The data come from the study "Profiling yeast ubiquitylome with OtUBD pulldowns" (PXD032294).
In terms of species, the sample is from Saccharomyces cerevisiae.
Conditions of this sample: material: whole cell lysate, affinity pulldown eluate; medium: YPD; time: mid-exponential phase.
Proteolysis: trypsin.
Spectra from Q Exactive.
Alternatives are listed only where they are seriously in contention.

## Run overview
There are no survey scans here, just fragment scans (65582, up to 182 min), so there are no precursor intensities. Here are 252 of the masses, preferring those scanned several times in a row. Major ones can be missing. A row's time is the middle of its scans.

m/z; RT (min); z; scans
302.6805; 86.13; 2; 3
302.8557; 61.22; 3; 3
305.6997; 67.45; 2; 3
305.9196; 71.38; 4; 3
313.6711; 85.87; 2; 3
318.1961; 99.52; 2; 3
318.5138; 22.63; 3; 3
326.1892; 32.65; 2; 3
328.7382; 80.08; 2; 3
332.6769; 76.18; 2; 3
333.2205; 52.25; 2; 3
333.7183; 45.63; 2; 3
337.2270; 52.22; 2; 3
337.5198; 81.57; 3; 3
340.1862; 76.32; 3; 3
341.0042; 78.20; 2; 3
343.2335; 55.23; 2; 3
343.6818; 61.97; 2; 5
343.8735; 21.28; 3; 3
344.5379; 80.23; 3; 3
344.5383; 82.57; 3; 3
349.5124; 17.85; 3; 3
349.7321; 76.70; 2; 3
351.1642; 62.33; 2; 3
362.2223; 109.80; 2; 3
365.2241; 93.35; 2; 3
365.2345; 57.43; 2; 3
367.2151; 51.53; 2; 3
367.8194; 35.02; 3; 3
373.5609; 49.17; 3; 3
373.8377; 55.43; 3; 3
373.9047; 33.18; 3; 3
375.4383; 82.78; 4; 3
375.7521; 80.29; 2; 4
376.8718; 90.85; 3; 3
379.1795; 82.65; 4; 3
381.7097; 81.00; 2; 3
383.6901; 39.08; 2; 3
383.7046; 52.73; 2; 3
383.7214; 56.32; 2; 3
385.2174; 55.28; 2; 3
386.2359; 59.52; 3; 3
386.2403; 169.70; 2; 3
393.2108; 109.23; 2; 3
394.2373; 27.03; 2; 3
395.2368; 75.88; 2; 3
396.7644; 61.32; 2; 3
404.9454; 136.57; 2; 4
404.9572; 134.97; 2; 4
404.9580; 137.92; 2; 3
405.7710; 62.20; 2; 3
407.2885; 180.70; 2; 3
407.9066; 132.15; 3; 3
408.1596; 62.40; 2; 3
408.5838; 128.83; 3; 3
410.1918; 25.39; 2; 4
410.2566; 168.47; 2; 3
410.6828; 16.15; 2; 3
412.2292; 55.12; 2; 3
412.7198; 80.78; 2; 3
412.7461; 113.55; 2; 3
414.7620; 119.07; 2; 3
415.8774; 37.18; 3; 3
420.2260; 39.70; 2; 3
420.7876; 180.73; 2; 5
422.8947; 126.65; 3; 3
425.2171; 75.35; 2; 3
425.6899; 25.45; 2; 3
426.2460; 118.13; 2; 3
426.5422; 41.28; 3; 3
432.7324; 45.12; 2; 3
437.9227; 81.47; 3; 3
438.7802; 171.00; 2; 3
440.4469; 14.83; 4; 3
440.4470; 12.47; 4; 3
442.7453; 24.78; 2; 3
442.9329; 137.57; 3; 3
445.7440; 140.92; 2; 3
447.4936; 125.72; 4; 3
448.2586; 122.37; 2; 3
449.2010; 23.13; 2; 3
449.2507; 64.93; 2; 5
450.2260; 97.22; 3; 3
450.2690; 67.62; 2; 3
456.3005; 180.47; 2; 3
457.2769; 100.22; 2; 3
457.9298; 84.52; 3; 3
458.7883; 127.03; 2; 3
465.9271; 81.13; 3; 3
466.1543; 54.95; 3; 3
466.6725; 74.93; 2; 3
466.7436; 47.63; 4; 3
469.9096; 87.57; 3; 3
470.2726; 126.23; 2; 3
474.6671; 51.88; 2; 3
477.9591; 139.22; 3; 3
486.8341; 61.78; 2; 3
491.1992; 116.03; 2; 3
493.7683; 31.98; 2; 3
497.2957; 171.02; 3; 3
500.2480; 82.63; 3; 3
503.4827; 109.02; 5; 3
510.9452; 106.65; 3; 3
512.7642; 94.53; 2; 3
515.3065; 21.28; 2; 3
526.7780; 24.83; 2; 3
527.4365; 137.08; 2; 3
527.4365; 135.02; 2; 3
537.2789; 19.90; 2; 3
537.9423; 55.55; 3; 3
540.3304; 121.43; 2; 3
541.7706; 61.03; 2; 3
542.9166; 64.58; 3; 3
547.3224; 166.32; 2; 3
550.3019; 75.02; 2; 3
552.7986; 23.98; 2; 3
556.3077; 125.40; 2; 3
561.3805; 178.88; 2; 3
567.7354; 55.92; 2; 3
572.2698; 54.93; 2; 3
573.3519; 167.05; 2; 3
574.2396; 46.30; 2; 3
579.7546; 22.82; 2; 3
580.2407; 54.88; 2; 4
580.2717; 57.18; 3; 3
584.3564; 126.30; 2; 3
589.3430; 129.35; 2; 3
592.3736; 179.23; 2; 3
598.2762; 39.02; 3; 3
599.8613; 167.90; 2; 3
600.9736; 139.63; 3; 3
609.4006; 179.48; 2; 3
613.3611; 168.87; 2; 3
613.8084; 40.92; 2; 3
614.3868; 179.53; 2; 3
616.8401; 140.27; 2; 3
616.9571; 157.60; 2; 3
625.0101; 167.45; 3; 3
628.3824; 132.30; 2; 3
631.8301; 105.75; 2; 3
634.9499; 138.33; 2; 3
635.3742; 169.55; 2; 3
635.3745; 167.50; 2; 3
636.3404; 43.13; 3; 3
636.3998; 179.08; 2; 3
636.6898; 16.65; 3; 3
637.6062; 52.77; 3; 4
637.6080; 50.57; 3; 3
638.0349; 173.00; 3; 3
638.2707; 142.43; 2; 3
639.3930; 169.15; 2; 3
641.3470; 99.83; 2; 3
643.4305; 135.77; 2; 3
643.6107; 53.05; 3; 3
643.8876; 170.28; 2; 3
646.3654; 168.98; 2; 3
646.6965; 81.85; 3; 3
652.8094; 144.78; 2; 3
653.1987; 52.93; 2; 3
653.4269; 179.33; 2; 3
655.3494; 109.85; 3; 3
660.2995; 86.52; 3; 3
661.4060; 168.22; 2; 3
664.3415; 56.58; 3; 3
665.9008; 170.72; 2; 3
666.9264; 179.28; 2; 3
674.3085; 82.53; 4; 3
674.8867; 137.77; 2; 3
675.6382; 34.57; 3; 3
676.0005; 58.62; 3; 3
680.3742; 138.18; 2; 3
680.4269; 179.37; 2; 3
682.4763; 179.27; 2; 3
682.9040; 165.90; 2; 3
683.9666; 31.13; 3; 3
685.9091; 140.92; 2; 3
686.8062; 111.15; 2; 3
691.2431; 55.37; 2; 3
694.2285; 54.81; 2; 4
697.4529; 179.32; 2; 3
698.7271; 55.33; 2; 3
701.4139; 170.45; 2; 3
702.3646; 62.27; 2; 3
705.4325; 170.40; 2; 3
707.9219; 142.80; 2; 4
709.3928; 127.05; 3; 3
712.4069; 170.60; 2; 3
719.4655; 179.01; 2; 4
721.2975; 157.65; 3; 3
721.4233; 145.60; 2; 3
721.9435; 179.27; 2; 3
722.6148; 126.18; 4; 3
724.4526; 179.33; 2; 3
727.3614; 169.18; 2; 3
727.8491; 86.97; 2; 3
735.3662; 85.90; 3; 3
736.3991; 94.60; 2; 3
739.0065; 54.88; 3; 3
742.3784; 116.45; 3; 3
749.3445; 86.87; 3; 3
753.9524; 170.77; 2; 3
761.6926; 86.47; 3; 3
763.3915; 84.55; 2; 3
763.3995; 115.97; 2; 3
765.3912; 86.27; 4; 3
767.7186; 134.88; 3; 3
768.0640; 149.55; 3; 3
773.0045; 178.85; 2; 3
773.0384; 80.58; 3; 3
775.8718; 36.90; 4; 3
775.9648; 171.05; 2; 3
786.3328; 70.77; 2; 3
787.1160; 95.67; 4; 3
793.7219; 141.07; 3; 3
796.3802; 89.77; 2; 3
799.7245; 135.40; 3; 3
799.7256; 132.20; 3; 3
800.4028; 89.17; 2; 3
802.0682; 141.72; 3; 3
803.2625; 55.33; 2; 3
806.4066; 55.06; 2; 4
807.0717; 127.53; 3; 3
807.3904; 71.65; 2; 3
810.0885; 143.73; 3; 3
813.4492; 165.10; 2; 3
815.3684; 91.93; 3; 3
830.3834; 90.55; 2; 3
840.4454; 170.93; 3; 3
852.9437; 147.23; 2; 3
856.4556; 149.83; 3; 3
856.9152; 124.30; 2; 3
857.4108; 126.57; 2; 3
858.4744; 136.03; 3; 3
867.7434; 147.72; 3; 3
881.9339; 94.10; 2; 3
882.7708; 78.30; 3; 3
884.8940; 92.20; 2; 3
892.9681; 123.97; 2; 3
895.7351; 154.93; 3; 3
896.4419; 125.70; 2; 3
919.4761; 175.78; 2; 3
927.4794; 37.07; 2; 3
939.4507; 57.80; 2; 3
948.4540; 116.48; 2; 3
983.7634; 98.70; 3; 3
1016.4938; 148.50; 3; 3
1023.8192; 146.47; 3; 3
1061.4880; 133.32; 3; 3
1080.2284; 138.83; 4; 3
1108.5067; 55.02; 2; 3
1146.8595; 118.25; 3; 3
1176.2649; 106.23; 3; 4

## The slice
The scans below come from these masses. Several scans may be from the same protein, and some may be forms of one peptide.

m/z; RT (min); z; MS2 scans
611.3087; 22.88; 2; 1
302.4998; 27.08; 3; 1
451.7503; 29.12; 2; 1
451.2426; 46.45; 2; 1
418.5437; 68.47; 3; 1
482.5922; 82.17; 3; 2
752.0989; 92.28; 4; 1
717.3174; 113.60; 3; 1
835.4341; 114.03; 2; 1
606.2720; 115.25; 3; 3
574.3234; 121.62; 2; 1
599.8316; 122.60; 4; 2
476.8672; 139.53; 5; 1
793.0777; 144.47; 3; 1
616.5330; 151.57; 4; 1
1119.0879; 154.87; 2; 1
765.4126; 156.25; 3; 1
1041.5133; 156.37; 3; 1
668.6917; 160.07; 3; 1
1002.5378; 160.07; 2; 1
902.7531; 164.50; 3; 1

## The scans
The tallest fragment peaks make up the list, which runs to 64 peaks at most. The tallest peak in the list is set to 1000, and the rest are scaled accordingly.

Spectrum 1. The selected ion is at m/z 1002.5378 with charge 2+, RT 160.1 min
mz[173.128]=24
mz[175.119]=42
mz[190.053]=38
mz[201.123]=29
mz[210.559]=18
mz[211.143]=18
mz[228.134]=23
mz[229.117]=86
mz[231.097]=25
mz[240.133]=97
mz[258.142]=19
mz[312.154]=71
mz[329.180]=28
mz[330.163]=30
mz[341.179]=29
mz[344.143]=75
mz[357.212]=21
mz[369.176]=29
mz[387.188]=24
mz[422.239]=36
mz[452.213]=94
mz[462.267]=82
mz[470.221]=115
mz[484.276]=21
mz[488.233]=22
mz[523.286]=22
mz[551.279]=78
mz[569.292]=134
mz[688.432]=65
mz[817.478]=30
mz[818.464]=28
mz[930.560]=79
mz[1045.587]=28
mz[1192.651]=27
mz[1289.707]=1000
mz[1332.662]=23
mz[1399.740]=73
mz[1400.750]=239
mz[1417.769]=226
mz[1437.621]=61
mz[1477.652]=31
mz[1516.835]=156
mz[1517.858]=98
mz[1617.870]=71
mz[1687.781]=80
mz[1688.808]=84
Labelled peaks:
- 175.12: y1 +R
- 462.27: y4 +SSL
- 688.43: y6 +LL
- 817.48: y7 +E
- 930.56: y8 +I
- 1045.59: y9 +D
- 1192.65: y10 +F
- 1289.71: y11 +P
- 1417.77: y12 +Q
- 1516.84: y13 +V
- 1617.87: y14 +T
- 258.14: b3 +GTV
- 387.19: b4 +E
- 488.23: b5 +T
- 1399.74: y12-H2O
- 1400.75: y12-NH3
- 240.13: b3-H2O
- 369.18: b4-H2O
- 470.22: b5-H2O
- 569.29: b6-H2O
- 173.13: TV-CO internal
- 201.12: TV internal
- 228.13: VQ internal
- 229.12: VE internal
- 231.10: ET internal
- 312.15: TVE-H2O internal
- 329.18: TVQ internal
- 330.16: TVE internal
Ranked matches:
#1 GTVETVQPFDIELLSSLR: 99%
Source protein: Protein CFT1 (CFT1, Q06632)

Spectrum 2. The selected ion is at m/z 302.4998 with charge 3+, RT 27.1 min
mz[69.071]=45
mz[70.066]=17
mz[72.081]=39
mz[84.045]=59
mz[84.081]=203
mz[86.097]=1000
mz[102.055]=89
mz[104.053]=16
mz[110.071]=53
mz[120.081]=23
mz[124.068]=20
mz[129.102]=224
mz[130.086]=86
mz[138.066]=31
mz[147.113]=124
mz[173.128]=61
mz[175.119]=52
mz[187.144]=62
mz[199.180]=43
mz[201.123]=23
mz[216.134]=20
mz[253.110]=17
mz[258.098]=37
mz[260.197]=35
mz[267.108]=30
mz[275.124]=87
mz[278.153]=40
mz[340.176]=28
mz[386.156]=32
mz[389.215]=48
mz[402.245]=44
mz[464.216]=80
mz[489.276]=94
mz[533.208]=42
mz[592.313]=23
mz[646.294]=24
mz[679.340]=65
Labelled peaks:
- 147.11: y1 +K
- 260.20: y2 +L
- 187.14: y3²⁺ +L
- 275.12: b2 +HH
- 138.07: b2²⁺
- 533.21: b4 +EE
- 267.11: b4²⁺
- 646.29: b5 +L
- 129.10: y1-H2O
- 130.09: y1-NH3
- 386.16: b3-H2O
- 84.05: Imm-E-H2O
- 84.08: Imm-K-NH3
- 86.10: Imm-L/I
- 102.06: Imm-E
- 110.07: Imm-H
Ranked matches:
#1 HHEELLK: 99%
Source protein: Serine/threonine-protein kinase HRK1 (HRK1, Q08732)

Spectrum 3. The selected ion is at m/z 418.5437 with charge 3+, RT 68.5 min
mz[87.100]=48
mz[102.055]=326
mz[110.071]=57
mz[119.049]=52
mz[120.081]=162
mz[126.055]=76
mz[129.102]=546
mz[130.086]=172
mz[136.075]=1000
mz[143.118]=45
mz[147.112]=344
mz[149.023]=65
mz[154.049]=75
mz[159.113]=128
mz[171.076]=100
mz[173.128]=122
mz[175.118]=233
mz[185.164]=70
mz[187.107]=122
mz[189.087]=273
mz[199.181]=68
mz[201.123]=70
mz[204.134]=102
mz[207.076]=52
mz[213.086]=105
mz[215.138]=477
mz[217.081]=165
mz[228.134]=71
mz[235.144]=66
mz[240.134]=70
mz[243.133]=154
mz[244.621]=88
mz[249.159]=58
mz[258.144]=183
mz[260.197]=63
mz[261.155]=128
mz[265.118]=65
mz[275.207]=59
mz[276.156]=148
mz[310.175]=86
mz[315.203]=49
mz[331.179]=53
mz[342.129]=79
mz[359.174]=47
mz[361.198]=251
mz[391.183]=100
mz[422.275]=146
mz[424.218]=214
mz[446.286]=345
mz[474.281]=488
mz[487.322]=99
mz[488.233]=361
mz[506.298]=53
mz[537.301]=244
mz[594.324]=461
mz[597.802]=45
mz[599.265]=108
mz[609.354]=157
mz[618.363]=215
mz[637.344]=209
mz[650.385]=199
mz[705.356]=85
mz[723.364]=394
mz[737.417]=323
Labelled peaks:
- 147.11: y1 +K
- 276.16: y2 +E
- 391.18: y3 +D
- 488.23: y4 +P
- 244.62: y4²⁺
- 361.20: b3 +RFG
- 474.28: b4 +I
- 637.34: b5 +Y
- 129.10: y1-H2O
- 130.09: y1-NH3
- 258.14: y2-H2O
- 599.27: y5-H2O
- 446.29: a4
- 342.13: EPD internal
- 102.06: Imm-E
- 120.08: Imm-F
- 136.08: Imm-Y
Ranked matches:
#1 RFGIYEPDEK: 99%
Source protein: Glucose-signaling factor 2 (GSF2, Q04697)
Probably co-isolated: VSLIYGGK, 2+, precursor 418.75. Ions: b2 187.11, y2 204.13, y3 261.16, y4 424.22, y5 537.30, y6 650.39, y7 737.42

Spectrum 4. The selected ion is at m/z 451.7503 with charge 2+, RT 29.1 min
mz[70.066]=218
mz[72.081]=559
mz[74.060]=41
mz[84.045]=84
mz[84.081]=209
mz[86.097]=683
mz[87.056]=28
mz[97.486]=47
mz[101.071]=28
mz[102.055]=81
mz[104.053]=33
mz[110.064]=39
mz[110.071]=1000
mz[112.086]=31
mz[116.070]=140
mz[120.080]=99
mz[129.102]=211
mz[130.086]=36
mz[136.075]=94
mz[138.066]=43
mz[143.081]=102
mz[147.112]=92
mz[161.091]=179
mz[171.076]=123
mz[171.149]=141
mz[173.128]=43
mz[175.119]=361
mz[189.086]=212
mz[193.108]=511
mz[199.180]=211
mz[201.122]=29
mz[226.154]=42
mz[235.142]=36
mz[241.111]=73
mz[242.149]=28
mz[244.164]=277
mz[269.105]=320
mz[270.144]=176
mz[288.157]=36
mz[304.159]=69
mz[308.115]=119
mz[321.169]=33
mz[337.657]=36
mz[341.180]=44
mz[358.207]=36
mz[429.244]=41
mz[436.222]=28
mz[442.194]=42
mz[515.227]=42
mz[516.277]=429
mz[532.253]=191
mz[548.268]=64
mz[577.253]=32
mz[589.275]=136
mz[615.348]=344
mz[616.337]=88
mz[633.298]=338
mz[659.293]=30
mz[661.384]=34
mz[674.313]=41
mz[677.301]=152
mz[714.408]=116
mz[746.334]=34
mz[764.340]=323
Labelled peaks:
- 147.11: y1 +K
- 244.16: y2 +P
- 358.21: y3 +N
- 429.24: y4 +A
- 516.28: y5 +S
- 615.35: y6 +V
- 714.41: y7 +V
- 189.09: b2 +ST
- 288.16: b3 +V
- 129.10: y1-H2O
- 130.09: y1-NH3
- 226.15: y2-H2O
- 341.18: y3-NH3
- 171.08: b2-H2O
- 270.14: b3-H2O
- 161.09: a2
- 70.07: Imm-P
- 72.08: Imm-V
- 74.06: Imm-T
- 84.08: Imm-K-NH3
- 87.06: Imm-N
Ranked matches:
#1 STVVSANPK: 99%
Source protein: Serine/threonine-protein kinase HRK1 (HRK1, Q08732)

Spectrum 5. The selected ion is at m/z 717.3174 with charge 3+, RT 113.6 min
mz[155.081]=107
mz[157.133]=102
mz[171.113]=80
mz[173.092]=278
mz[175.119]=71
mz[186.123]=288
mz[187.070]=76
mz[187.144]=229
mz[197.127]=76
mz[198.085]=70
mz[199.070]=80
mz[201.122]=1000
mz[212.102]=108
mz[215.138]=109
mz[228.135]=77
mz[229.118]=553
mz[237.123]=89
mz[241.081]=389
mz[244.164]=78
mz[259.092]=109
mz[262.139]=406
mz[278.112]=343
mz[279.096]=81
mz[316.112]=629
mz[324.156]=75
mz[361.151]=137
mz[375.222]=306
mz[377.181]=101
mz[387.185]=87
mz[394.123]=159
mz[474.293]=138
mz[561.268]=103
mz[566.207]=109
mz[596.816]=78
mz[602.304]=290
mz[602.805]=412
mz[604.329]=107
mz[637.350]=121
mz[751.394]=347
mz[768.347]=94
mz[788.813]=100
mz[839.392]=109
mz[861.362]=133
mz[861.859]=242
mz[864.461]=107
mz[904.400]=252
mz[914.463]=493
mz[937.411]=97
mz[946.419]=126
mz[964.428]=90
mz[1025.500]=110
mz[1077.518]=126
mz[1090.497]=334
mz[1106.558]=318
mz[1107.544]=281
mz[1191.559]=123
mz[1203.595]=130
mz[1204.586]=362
Labelled peaks:
- 262.14: y2 +DK
- 375.22: y3 +I
- 474.29: y4 +V
- 637.35: y5 +Y
- 751.39: y6 +N
- 914.46: y7 +Y
- 1077.52: y8 +Y
- 1191.56: y9 +N
- 173.09: b2 +AT
- 566.21: b5 +YDD
- 155.08: b2-H2O
- 377.18: NYV internal
- 394.12: YDD internal
Ranked matches:
#1 ATYDDYQTNYYNYVIDK as its M+1 isotope: 98%
Source protein: Glucose-signaling factor 2 (GSF2, Q04697)

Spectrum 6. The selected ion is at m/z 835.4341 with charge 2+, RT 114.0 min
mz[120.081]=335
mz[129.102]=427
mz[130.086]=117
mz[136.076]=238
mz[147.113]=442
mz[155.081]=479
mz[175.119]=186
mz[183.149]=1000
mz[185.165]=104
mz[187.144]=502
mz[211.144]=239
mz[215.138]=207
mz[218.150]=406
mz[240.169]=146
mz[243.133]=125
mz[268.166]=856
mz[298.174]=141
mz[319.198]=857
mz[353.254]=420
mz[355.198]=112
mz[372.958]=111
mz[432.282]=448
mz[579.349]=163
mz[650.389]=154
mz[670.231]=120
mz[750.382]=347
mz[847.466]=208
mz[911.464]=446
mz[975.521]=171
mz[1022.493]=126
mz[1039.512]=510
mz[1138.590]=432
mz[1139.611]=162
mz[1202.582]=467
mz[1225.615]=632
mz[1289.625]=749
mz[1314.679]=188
Labelled peaks:
- 147.11: y1 +K
- 218.15: y2 +A
- 319.20: y3 +T
- 432.28: y4 +I
- 579.35: y5 +F
- 650.39: y6 +A
- 911.46: y8 +NM[+15.9949]
- 1202.58: y10 +YQ
- 1289.63: y11 +S
- 750.38: y13²⁺ +PL
- 268.17: b3 +LGP
- 129.10: y1-H2O
- 130.09: y1-NH3
- 847.47: y8-CH4SO
- 975.52: y9-CH4SO
- 1022.49: y9-NH3
- 1138.59: y10-CH4SO
- 1225.62: y11-CH4SO
- 240.17: a3
- 155.08: GP internal
- 183.15: PL-CO internal
- 187.14: IT-CO internal
- 211.14: PL internal
- 215.14: IT internal
- 298.17: PLS internal
- 355.20: GPLS internal
- 120.08: Imm-F
- 136.08: Imm-Y
Ranked matches:
#1 LGPLSYQNM[+15.9949]AFITAK: 99%
Source protein: Nucleoporin NUP85 (NUP85, P46673)

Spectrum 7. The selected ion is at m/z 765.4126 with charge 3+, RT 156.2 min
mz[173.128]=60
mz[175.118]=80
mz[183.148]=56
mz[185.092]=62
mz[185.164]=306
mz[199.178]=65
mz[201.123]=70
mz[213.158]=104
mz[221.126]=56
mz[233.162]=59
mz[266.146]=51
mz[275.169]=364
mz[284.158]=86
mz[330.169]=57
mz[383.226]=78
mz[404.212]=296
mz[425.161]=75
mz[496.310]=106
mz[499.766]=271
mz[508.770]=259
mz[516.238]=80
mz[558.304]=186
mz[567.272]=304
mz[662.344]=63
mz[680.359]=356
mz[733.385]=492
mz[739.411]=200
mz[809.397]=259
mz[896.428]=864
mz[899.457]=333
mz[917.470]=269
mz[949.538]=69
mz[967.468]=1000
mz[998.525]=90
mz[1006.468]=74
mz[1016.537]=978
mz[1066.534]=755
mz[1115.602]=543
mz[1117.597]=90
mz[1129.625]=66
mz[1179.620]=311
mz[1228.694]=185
Labelled peaks:
- 275.17: y3 +GAK
- 404.21: y4 +E
- 567.27: y5 +Y
- 680.36: y6 +L
- 809.40: y7 +E
- 896.43: y8 +S
- 967.47: y9 +A
- 1066.53: y10 +V
- 1179.62: y11 +L
- 662.34: b6
- 733.39: b7 +A
- 917.47: b9 +PS
- 1016.54: b10 +V
- 508.77: b10²⁺
- 1115.60: b11 +V
- 558.30: b11²⁺
- 1228.69: b12 +L
- 201.12: y2-NH3
- 899.46: b9-H2O
- 998.53: b10-H2O
- 499.77: b10-H2O²⁺
- 185.09: PS internal
- 185.16: VL-CO internal
- 213.16: VL internal
- 266.15: PSV-H2O internal
- 284.16: PSV internal
- 383.23: PSVV internal
- 496.31: PSVVL internal
Ranked matches:
#1 LGDKFTAPSVVLVASELYEGAK: 99%
Source protein: Protein CFT1 (CFT1, Q06632)

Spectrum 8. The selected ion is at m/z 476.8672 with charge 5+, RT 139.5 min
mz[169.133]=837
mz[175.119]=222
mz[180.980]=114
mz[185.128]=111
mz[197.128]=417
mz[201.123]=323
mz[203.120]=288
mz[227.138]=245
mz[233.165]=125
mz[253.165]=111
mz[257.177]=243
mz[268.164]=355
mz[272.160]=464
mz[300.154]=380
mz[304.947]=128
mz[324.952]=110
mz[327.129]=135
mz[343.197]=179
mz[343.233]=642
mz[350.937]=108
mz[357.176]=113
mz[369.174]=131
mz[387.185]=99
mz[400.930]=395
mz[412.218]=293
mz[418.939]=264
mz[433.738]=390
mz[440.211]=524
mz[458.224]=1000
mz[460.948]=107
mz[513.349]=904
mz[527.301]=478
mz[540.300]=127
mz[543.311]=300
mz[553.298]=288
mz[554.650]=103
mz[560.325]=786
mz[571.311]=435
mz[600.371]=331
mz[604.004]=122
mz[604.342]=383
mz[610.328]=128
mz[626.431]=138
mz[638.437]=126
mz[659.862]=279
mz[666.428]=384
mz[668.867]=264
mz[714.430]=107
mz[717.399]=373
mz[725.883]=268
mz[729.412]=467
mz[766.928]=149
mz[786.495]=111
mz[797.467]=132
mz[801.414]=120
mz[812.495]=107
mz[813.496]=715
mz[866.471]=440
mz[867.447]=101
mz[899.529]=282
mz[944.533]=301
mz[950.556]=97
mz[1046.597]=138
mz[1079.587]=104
Labelled peaks:
- 343.23: y3 +PVK
- 600.37: y5 +KE
- 729.41: y6 +E
- 866.47: y7 +H
- 433.74: y7²⁺
- 527.30: y13³⁺
- 560.33: y14³⁺ +V
- 604.00: y15³⁺ +M
- 272.16: b3 +TGL
- 343.20: b4 +A
- 458.22: b5 +D
- 571.31: b6 +L
- 801.41: b8 +MV
- 440.21: b5-H2O
- 553.30: b6-H2O
- 543.31: a6
- 300.15: LAD internal
- 357.18: GLAD internal
- 369.17: EKE-H2O internal
- 387.19: EKE internal
Ranked matches:
#1 TGLADLMVLRPSIFHEKEPVK: 99%
Source protein: Glucose-signaling factor 2 (GSF2, Q04697)

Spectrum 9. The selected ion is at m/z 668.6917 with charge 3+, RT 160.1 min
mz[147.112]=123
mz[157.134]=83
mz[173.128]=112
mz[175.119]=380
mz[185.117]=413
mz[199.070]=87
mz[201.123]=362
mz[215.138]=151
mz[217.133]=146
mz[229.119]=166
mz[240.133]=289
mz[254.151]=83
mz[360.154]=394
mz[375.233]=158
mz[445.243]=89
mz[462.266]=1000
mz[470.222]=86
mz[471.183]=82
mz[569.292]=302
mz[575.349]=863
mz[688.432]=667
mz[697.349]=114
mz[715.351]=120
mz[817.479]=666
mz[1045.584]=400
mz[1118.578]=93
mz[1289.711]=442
The same neutral mass as scan 1, at another charge and at about the same time. The peaks in common include scan 1's y1, y4, y6, y7, y9 and y11.
Labelled peaks:
- 175.12: y1 +R
- 375.23: y3 +SL
- 462.27: y4 +S
- 575.35: y5 +L
- 688.43: y6 +L
- 817.48: y7 +E
- 1045.58: y9 +DI
- 1289.71: y11 +PF
- 715.35: b7
- 445.24: y4-NH3
- 240.13: b3-H2O
- 470.22: b5-H2O
- 569.29: b6-H2O
- 697.35: b7-H2O
- 173.13: TV-CO internal
- 201.12: TV internal
- 229.12: VE internal
- 360.15: PFD internal
Ranked matches:
#1 GTVETVQPFDIELLSSLR: 90%
Source protein: Protein CFT1 (CFT1, Q06632)

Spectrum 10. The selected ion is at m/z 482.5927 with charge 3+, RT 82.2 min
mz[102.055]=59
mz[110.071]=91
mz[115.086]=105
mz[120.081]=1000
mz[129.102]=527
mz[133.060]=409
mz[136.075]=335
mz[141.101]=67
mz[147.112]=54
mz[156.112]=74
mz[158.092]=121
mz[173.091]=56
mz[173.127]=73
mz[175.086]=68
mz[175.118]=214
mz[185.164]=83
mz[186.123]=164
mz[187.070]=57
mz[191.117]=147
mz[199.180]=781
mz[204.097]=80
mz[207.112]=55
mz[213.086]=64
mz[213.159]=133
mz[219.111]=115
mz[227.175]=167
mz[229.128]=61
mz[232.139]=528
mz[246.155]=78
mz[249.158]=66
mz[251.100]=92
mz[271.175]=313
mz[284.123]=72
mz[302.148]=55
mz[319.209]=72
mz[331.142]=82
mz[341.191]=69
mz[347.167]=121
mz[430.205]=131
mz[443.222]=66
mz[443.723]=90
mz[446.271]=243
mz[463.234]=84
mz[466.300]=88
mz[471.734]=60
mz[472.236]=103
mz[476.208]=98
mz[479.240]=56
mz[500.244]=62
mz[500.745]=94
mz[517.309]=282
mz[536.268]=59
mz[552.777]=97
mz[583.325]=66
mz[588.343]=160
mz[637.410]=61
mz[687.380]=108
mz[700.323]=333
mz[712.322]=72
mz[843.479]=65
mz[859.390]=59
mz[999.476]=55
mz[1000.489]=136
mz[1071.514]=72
Labelled peaks: no assignments
Ranked matches: not identified

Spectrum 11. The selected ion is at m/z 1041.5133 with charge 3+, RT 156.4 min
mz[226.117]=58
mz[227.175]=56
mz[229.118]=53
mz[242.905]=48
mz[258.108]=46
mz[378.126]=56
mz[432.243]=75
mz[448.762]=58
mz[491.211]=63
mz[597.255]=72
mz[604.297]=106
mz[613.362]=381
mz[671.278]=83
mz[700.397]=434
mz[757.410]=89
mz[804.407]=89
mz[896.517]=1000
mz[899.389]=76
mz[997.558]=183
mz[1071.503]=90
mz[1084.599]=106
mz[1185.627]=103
Labelled peaks:
- 613.36: y5
- 700.40: y6 +S
- 896.52: y8 +PV
- 448.76: y8²⁺
- 997.56: y9 +T
- 1084.60: y10 +S
- 1185.63: y11 +T
- 227.18: b2 +LL
- 604.30: b5 +FDD
- 804.41: b7 +IS
- 226.12: PQ internal
- 229.12: DI internal
- 378.13: FDD internal
- 491.21: LFDD internal
Ranked matches:
#1 LLFDDISPESLEDIDSM[+15.9949]TSTPVSPQQLK as its M+1 isotope: 90%
Source protein: Ribosome quality control complex subunit 1 (RQC1, Q05468)

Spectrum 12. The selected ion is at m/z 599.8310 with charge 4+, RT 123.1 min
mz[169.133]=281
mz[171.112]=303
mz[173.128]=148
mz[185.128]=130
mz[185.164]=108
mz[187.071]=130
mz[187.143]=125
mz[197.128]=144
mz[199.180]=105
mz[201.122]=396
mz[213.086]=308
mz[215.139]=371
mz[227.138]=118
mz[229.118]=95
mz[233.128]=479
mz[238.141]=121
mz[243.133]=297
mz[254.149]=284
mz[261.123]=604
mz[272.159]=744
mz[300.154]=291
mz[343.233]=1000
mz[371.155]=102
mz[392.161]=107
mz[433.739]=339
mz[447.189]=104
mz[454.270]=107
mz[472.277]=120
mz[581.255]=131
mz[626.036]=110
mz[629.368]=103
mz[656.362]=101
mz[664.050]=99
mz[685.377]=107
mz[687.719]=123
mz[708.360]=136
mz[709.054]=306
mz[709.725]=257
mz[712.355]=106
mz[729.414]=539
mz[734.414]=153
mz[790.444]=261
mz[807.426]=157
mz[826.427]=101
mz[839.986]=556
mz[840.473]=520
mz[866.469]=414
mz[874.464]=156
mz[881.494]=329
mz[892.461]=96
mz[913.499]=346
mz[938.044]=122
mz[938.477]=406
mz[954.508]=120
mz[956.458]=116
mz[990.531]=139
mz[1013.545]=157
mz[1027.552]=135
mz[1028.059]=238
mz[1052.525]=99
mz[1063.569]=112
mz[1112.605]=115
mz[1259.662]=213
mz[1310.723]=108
Relative to scan 8, this peptide measures about 16.00 Da heavier. Shared peaks include scan 8's b3, y3, y6, y7 and y7²⁺.
Labelled peaks:
- 343.23: y3 +PVK
- 472.28: y4 +E
- 729.41: y6 +EK
- 866.47: y7 +H
- 433.74: y7²⁺
- 1013.55: y8 +F
- 1310.72: y11 +PSI
- 790.44: y13²⁺ +LR
- 839.99: y14²⁺ +V
- 913.50: y15²⁺ +M[+15.9949]
- 685.38: y17³⁺ +DL
- 709.05: y18³⁺ +A
- 272.16: b3 +TGL
- 1027.55: b18²⁺
- 454.27: y4-H2O
- 254.15: b3-H2O
- 954.51: b17-NH3²⁺
- 300.15: LAD internal
- 447.19: ADLM[+15.9949] internal
- 1028.06: b18²⁺+i
Ranked matches:
#1 TGLADLM[+15.9949]VLRPSIFHEKEPVK: 99%
Source protein: Glucose-signaling factor 2 (GSF2, Q04697)

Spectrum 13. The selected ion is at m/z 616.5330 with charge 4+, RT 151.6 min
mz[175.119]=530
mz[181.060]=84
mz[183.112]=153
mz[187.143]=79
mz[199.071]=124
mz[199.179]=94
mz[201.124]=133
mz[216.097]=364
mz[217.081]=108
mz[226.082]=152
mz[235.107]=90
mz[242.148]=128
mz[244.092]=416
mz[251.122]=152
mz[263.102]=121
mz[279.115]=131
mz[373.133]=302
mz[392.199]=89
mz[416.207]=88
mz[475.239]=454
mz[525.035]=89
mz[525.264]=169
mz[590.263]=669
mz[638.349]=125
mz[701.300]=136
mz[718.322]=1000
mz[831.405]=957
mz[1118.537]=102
Labelled peaks:
- 175.12: y1 +R
- 475.24: y3 +YH
- 590.26: y4 +D
- 718.32: y5 +Q
- 831.41: y6 +L
- 416.21: y6²⁺
- 244.09: b2 +NE
- 373.13: b3 +E
- 701.30: y5-NH3
- 226.08: b2-H2O
- 216.10: a2
- 183.11: VT-H2O internal
- 201.12: VT internal
- 242.15: LQ internal
Ranked matches:
#1 NEEVTFLHDEMSSILQDYHR: 90%
Source protein: Ribosome quality control complex subunit 1 (RQC1, Q05468)

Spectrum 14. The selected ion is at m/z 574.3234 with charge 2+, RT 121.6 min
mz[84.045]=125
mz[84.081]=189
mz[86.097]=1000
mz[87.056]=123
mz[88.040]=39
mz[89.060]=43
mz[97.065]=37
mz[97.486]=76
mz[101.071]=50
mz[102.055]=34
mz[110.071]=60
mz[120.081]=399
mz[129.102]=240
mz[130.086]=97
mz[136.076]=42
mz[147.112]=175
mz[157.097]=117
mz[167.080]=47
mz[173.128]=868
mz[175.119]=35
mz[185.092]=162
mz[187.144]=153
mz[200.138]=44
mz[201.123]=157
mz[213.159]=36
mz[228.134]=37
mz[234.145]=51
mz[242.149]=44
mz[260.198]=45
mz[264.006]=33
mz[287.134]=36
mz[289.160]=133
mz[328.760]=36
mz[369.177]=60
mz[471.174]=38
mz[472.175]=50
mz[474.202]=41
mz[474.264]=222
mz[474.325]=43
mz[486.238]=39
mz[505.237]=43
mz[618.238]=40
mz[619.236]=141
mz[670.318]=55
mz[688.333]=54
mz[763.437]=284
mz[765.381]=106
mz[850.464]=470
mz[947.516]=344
Labelled peaks:
- 147.11: y1 +K
- 260.20: y2 +L
- 474.33: y4 +TL
- 763.44: y7 +SMA
- 850.46: y8 +S
- 947.52: y9 +P
- 474.26: y9²⁺
- 201.12: b2 +SL
- 129.10: y1-H2O
- 130.09: y1-NH3
- 173.13: a2
- 157.10: PS-CO internal
- 167.08: PS-H2O internal
- 185.09: PS internal
- 474.20: PSSMA internal
- 84.08: Imm-K-NH3
- 86.10: Imm-L/I
Ranked matches:
#1 SLPSSMATLLK: 99%
Source protein: Nucleoporin NUP85 (NUP85, P46673)

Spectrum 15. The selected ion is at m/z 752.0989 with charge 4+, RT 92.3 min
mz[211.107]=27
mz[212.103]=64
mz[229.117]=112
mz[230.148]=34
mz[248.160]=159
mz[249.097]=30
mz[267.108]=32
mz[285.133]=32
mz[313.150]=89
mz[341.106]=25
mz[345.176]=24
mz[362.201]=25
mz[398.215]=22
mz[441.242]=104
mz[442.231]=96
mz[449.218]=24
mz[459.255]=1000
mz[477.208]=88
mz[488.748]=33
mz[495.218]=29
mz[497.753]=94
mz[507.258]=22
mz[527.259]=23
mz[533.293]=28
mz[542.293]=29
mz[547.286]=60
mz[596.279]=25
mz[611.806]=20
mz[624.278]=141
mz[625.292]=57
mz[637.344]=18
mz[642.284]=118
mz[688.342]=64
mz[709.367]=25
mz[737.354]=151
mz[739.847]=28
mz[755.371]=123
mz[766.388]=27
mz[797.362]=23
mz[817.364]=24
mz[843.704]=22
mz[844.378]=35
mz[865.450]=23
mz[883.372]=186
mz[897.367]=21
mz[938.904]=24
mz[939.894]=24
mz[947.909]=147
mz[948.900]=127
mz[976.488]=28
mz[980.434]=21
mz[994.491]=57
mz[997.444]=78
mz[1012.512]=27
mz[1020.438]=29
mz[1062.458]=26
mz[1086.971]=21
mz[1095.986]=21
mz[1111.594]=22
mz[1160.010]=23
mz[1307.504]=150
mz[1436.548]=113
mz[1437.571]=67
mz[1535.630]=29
Labelled peaks:
- 248.16: y2 +TK
- 362.20: y3 +N
- 459.26: y4 +P
- 817.36: y7 +END
- 980.43: y8 +Y
- 739.85: y12²⁺
- 797.36: y13²⁺ +D
- 883.37: y15²⁺ +GD
- 947.91: y16²⁺ +E
- 997.44: y17²⁺ +V
- 229.12: b2 +EV
- 495.22: b4 +EH
- 642.28: b5 +F
- 755.37: b6 +I
- 442.23: b7²⁺ +K
- 1012.51: b8 +E
- 1111.59: b9 +V
- 230.15: y2-H2O
- 345.18: y3-NH3
- 441.24: y4-H2O
- 938.90: y16-H2O²⁺
- 211.11: b2-H2O
- 477.21: b4-H2O
- 624.28: b5-H2O
- 737.35: b6-H2O
- 865.45: b7-H2O
- 994.49: b8-H2O
- 497.75: b8-H2O²⁺
- 547.29: b9-H2O²⁺
- 611.81: b10-H2O²⁺
- 212.10: PN internal
- 249.10: EH-H2O internal
- 267.11: EH internal
- 285.13: HF internal
- 313.15: PNT internal
- 398.22: HFI internal
- 527.26: EHFI internal
Ranked matches:
#1 EVEHFIKEVEGDDNDRIYENDPNTK: 99%
Source protein: Delta(7)-sterol 5(6)-desaturase ERG3 (ERG3, P32353)

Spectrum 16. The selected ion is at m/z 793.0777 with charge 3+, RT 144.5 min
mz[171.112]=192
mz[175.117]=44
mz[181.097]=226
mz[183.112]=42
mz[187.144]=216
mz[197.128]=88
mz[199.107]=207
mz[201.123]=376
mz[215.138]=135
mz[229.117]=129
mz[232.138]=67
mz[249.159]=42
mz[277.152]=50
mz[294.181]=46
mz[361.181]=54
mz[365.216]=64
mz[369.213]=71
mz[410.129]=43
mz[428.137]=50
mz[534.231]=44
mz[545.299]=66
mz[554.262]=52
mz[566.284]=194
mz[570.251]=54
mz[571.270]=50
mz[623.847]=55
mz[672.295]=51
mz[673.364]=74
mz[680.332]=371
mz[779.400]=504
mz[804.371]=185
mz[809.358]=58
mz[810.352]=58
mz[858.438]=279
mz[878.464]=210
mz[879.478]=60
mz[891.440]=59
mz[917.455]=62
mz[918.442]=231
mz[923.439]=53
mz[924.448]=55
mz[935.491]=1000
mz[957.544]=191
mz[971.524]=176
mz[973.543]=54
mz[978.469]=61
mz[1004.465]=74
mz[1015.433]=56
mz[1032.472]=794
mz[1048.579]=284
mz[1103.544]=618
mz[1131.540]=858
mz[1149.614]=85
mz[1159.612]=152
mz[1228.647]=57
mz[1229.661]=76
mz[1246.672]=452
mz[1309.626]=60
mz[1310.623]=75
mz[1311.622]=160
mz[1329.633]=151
Labelled peaks:
- 365.22: y3 +FAK
- 183.11: y3²⁺
- 566.28: y5 +SN
- 680.33: y6 +N
- 779.40: y7 +V
- 878.46: y8 +V
- 935.49: y9 +G
- 1048.58: y10 +I
- 1149.61: y11 +T
- 1246.67: y12 +P
- 623.85: y12²⁺
- 673.36: y13²⁺ +V
- 229.12: b2 +DL
- 672.30: b6
- 918.44: b8 +VF
- 1032.47: b9 +N
- 1131.54: b10 +V
- 1329.63: b12 +PT
- 1228.65: y12-H2O
- 1229.66: y12-NH3
- 1015.43: b9-NH3
- 1311.62: b12-H2O
- 201.12: a2
- 1103.54: a10
- 171.11: LG internal
- 181.10: PT-H2O internal
- 187.14: TI-CO internal
- 197.13: VP internal
- 199.11: PT internal
- 215.14: TI internal
- 369.21: PTIG internal
Ranked matches:
#1 DLGDDRVFNVPTIGVVNSNFAK: 99%
Source protein: Nucleoporin NUP85 (NUP85, P46673)

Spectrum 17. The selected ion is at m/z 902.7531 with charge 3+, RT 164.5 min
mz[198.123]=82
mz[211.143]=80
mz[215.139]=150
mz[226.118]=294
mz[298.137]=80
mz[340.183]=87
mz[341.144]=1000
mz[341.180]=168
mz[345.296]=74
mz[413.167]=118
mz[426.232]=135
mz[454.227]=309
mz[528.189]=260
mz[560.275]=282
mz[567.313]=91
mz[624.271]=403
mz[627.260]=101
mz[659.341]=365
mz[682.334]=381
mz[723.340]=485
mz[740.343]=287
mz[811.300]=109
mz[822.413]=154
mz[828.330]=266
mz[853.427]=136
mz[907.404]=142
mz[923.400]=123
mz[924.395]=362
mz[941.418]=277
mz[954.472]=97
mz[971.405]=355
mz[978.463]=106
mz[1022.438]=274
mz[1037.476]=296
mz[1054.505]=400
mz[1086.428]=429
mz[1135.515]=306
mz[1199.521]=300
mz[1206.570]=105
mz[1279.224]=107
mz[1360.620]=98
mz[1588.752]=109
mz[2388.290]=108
Labelled peaks:
- 624.27: y5
- 723.34: y6 +V
- 822.41: y7 +V
- 971.41: y8 +C[+45.9877]
- 1086.43: y9 +D
- 1199.52: y10 +L
- 828.33: b8
- 941.42: b9 +I
- 1054.51: b10 +I
- 560.28: y5-CH4SO
- 659.34: y6-CH4SO
- 907.40: y8-CH4SO
- 1022.44: y9-CH4SO
- 1135.52: y10-CH4SO
- 811.30: b8-NH3
- 923.40: b9-H2O
- 924.40: b9-NH3
- 1037.48: b10-NH3
- 198.12: PQ-CO internal
- 211.14: IP internal
- 226.12: PQ internal
- 298.14: PAE internal
- 341.14: PQD internal
- 413.17: PAED internal
- 454.23: IPQD internal
- 528.19: PAEDD internal
- 567.31: PQDIL internal
- 627.26: PAEDDV internal
- 682.33: PQDILD internal
Ranked matches:
#1 NSPAEDDVIIPQDILDC[+45.9877]VVTNSM[+15.9949]R: 90%
Source protein: Nucleoporin NUP85 (NUP85, P46673)

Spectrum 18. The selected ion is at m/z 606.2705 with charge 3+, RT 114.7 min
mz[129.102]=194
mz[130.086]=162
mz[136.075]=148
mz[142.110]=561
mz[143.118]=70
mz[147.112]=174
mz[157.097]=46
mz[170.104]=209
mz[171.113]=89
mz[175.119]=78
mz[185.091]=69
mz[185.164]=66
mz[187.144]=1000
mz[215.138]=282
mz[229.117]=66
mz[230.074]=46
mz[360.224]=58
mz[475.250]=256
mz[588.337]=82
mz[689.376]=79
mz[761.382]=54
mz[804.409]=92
Labelled peaks: no assignments
Ranked matches: unassigned

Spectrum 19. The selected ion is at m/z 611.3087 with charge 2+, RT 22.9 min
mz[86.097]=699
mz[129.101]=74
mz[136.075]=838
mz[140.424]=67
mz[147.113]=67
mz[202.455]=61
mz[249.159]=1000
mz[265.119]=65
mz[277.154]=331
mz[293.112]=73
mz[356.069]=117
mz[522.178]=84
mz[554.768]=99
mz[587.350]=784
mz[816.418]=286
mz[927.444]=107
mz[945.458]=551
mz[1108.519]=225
Labelled peaks:
- 147.11: y1 +K
- 587.35: y5
- 816.42: y7 +ND
- 945.46: y8 +E
- 1108.52: y9 +Y
- 554.77: y9²⁺
- 277.15: b2 +IY
- 129.10: y1-H2O
- 927.44: y8-H2O
- 249.16: a2
- 265.12: YE-CO internal
- 293.11: YE internal
- 522.18: YEND internal
- 86.10: Imm-L/I
- 136.08: Imm-Y
Ranked matches:
#1 IYENDPNTKK: 99%
Source protein: Delta(7)-sterol 5(6)-desaturase ERG3 (ERG3, P32353)

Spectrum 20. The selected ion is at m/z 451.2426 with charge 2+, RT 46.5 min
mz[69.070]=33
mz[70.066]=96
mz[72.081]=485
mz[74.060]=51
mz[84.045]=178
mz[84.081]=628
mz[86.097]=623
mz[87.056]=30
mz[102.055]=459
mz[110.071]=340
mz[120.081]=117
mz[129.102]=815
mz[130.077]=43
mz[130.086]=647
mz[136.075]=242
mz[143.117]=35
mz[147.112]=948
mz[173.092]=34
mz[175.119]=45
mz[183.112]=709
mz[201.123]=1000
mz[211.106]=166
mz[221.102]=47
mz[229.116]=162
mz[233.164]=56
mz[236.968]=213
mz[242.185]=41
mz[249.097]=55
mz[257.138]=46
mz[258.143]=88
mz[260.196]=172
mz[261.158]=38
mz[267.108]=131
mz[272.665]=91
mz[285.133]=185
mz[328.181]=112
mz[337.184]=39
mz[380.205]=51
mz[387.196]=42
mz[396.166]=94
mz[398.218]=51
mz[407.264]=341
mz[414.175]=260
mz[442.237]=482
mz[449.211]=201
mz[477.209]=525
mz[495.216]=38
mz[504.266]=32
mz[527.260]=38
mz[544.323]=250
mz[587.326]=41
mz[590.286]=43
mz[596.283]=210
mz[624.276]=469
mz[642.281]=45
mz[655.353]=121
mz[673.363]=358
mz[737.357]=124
Compared with scan 15, this peptide measures about 2103.90 Da lighter. The peaks in common include that scan's b2, b4 and b5.
Labelled peaks:
- 147.11: y1 +K
- 260.20: y2 +I
- 407.26: y3 +F
- 544.32: y4 +H
- 272.67: y4²⁺
- 673.36: y5 +E
- 337.18: y5²⁺
- 229.12: b2 +EV
- 495.22: b4 +EH
- 642.28: b5 +F
- 129.10: y1-H2O
- 130.09: y1-NH3
- 242.19: y2-H2O
- 655.35: y5-H2O
- 328.18: y5-H2O²⁺
- 211.11: b2-H2O
- 477.21: b4-H2O
- 624.28: b5-H2O
- 737.36: b6-H2O
- 102.06: a1
- 201.12: a2
- 442.24: precursor-H2O²⁺
- 233.16: FI-CO internal
- 249.10: EH-H2O internal
- 257.14: HF-CO internal
- 261.16: FI internal
- 267.11: EH internal
- 285.13: HF internal
- 396.17: EHF-H2O internal
- 398.22: HFI internal
- 414.18: EHF internal
- 527.26: EHFI internal
- 72.08: Imm-V
- 84.05: Imm-E-H2O
- 84.08: Imm-K-NH3
- 86.10: Imm-L/I
- 110.07: Imm-H
- 120.08: Imm-F
Ranked matches:
#1 EVEHFIK: 99%
Source protein: Delta(7)-sterol 5(6)-desaturase ERG3 (ERG3, P32353)

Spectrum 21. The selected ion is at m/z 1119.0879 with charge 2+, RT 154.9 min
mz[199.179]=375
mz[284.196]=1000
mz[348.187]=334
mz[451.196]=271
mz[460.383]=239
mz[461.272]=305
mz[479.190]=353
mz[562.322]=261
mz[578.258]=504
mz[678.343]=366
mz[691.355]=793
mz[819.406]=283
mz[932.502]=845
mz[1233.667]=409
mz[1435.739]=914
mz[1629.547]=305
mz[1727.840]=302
Labelled peaks:
- 348.19: y3 +NSK
- 461.27: y4 +L
- 562.32: y5 +T
- 691.36: y6 +E
- 932.50: y8 +LQ
- 1233.67: y11 +STI
- 1435.74: y13 +SN[+0.9840]
- 284.20: b3 +LLG
- 199.18: a2
Ranked matches:
#1 LLGLNSGFSN[+0.9840]STILQETLNSK: 85%
#2 something else: 15%
Source protein: Delta(7)-sterol 5(6)-desaturase ERG3 (ERG3, P32353)

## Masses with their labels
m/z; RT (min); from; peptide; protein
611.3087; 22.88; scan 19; IYENDPNTKK; ERG3
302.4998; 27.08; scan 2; HHEELLK; HRK1
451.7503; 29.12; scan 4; STVVSANPK; HRK1
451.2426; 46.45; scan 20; EVEHFIK; ERG3
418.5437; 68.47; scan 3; RFGIYEPDEK; GSF2
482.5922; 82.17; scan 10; unassigned; -
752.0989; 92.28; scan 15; EVEHFIKEVEGDDNDRIYENDPNTK; ERG3
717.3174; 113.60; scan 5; ATYDDYQTNYYNYVIDK as its M+1 isotope; GSF2
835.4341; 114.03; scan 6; LGPLSYQNM[+15.9949]AFITAK; NUP85
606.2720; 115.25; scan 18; unassigned; -
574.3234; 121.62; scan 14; SLPSSMATLLK; NUP85
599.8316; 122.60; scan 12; TGLADLM[+15.9949]VLRPSIFHEKEPVK; GSF2
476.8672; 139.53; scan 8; TGLADLMVLRPSIFHEKEPVK; GSF2
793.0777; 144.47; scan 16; DLGDDRVFNVPTIGVVNSNFAK; NUP85
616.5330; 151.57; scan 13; NEEVTFLHDEMSSILQDYHR; RQC1
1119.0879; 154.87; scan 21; LLGLNSGFSN[+0.9840]STILQETLNSK; ERG3
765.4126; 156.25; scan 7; LGDKFTAPSVVLVASELYEGAK; CFT1
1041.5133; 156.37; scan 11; LLFDDISPESLEDIDSM[+15.9949]TSTPVSPQQLK as its M+1 isotope; RQC1
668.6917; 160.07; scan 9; GTVETVQPFDIELLSSLR; CFT1
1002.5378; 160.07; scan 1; GTVETVQPFDIELLSSLR; CFT1
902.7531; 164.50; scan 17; NSPAEDDVIIPQDILDC[+45.9877]VVTNSM[+15.9949]R; NUP85

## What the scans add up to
- Scans 1, 7 and 9: 2 peptides of Protein CFT1 (CFT1, Q06632). These scans cover residues 190-211 and 489-506 of its 1357 residues.
- Scans 2 and 4: 2 peptides of Serine/threonine-protein kinase HRK1 (HRK1, Q08732). These scans cover residues 450-456 and 549-557 of its 759 residues.
- Scans 3, 5, 8 and 12: 3 peptides of Glucose-signaling factor 2 (GSF2, Q04697). These scans cover residues 37-57, 254-270 and 358-367 of its 403 residues.
- Scans 6, 14, 16 and 17: 4 peptides of Nucleoporin NUP85 (NUP85, P46673). These scans cover residues 71-85, 117-138, 598-621 and 719-729 of its 744 residues.
- Scans 11 and 13: 2 peptides of Ribosome quality control complex subunit 1 (RQC1, Q05468). These scans cover residues 212-239 and 578-597 of its 723 residues.
- Scans 15, 19, 20 and 21: 4 peptides of Delta(7)-sterol 5(6)-desaturase ERG3 (ERG3, P32353). These scans cover residues 36-56 and 338-363 of its 365 residues.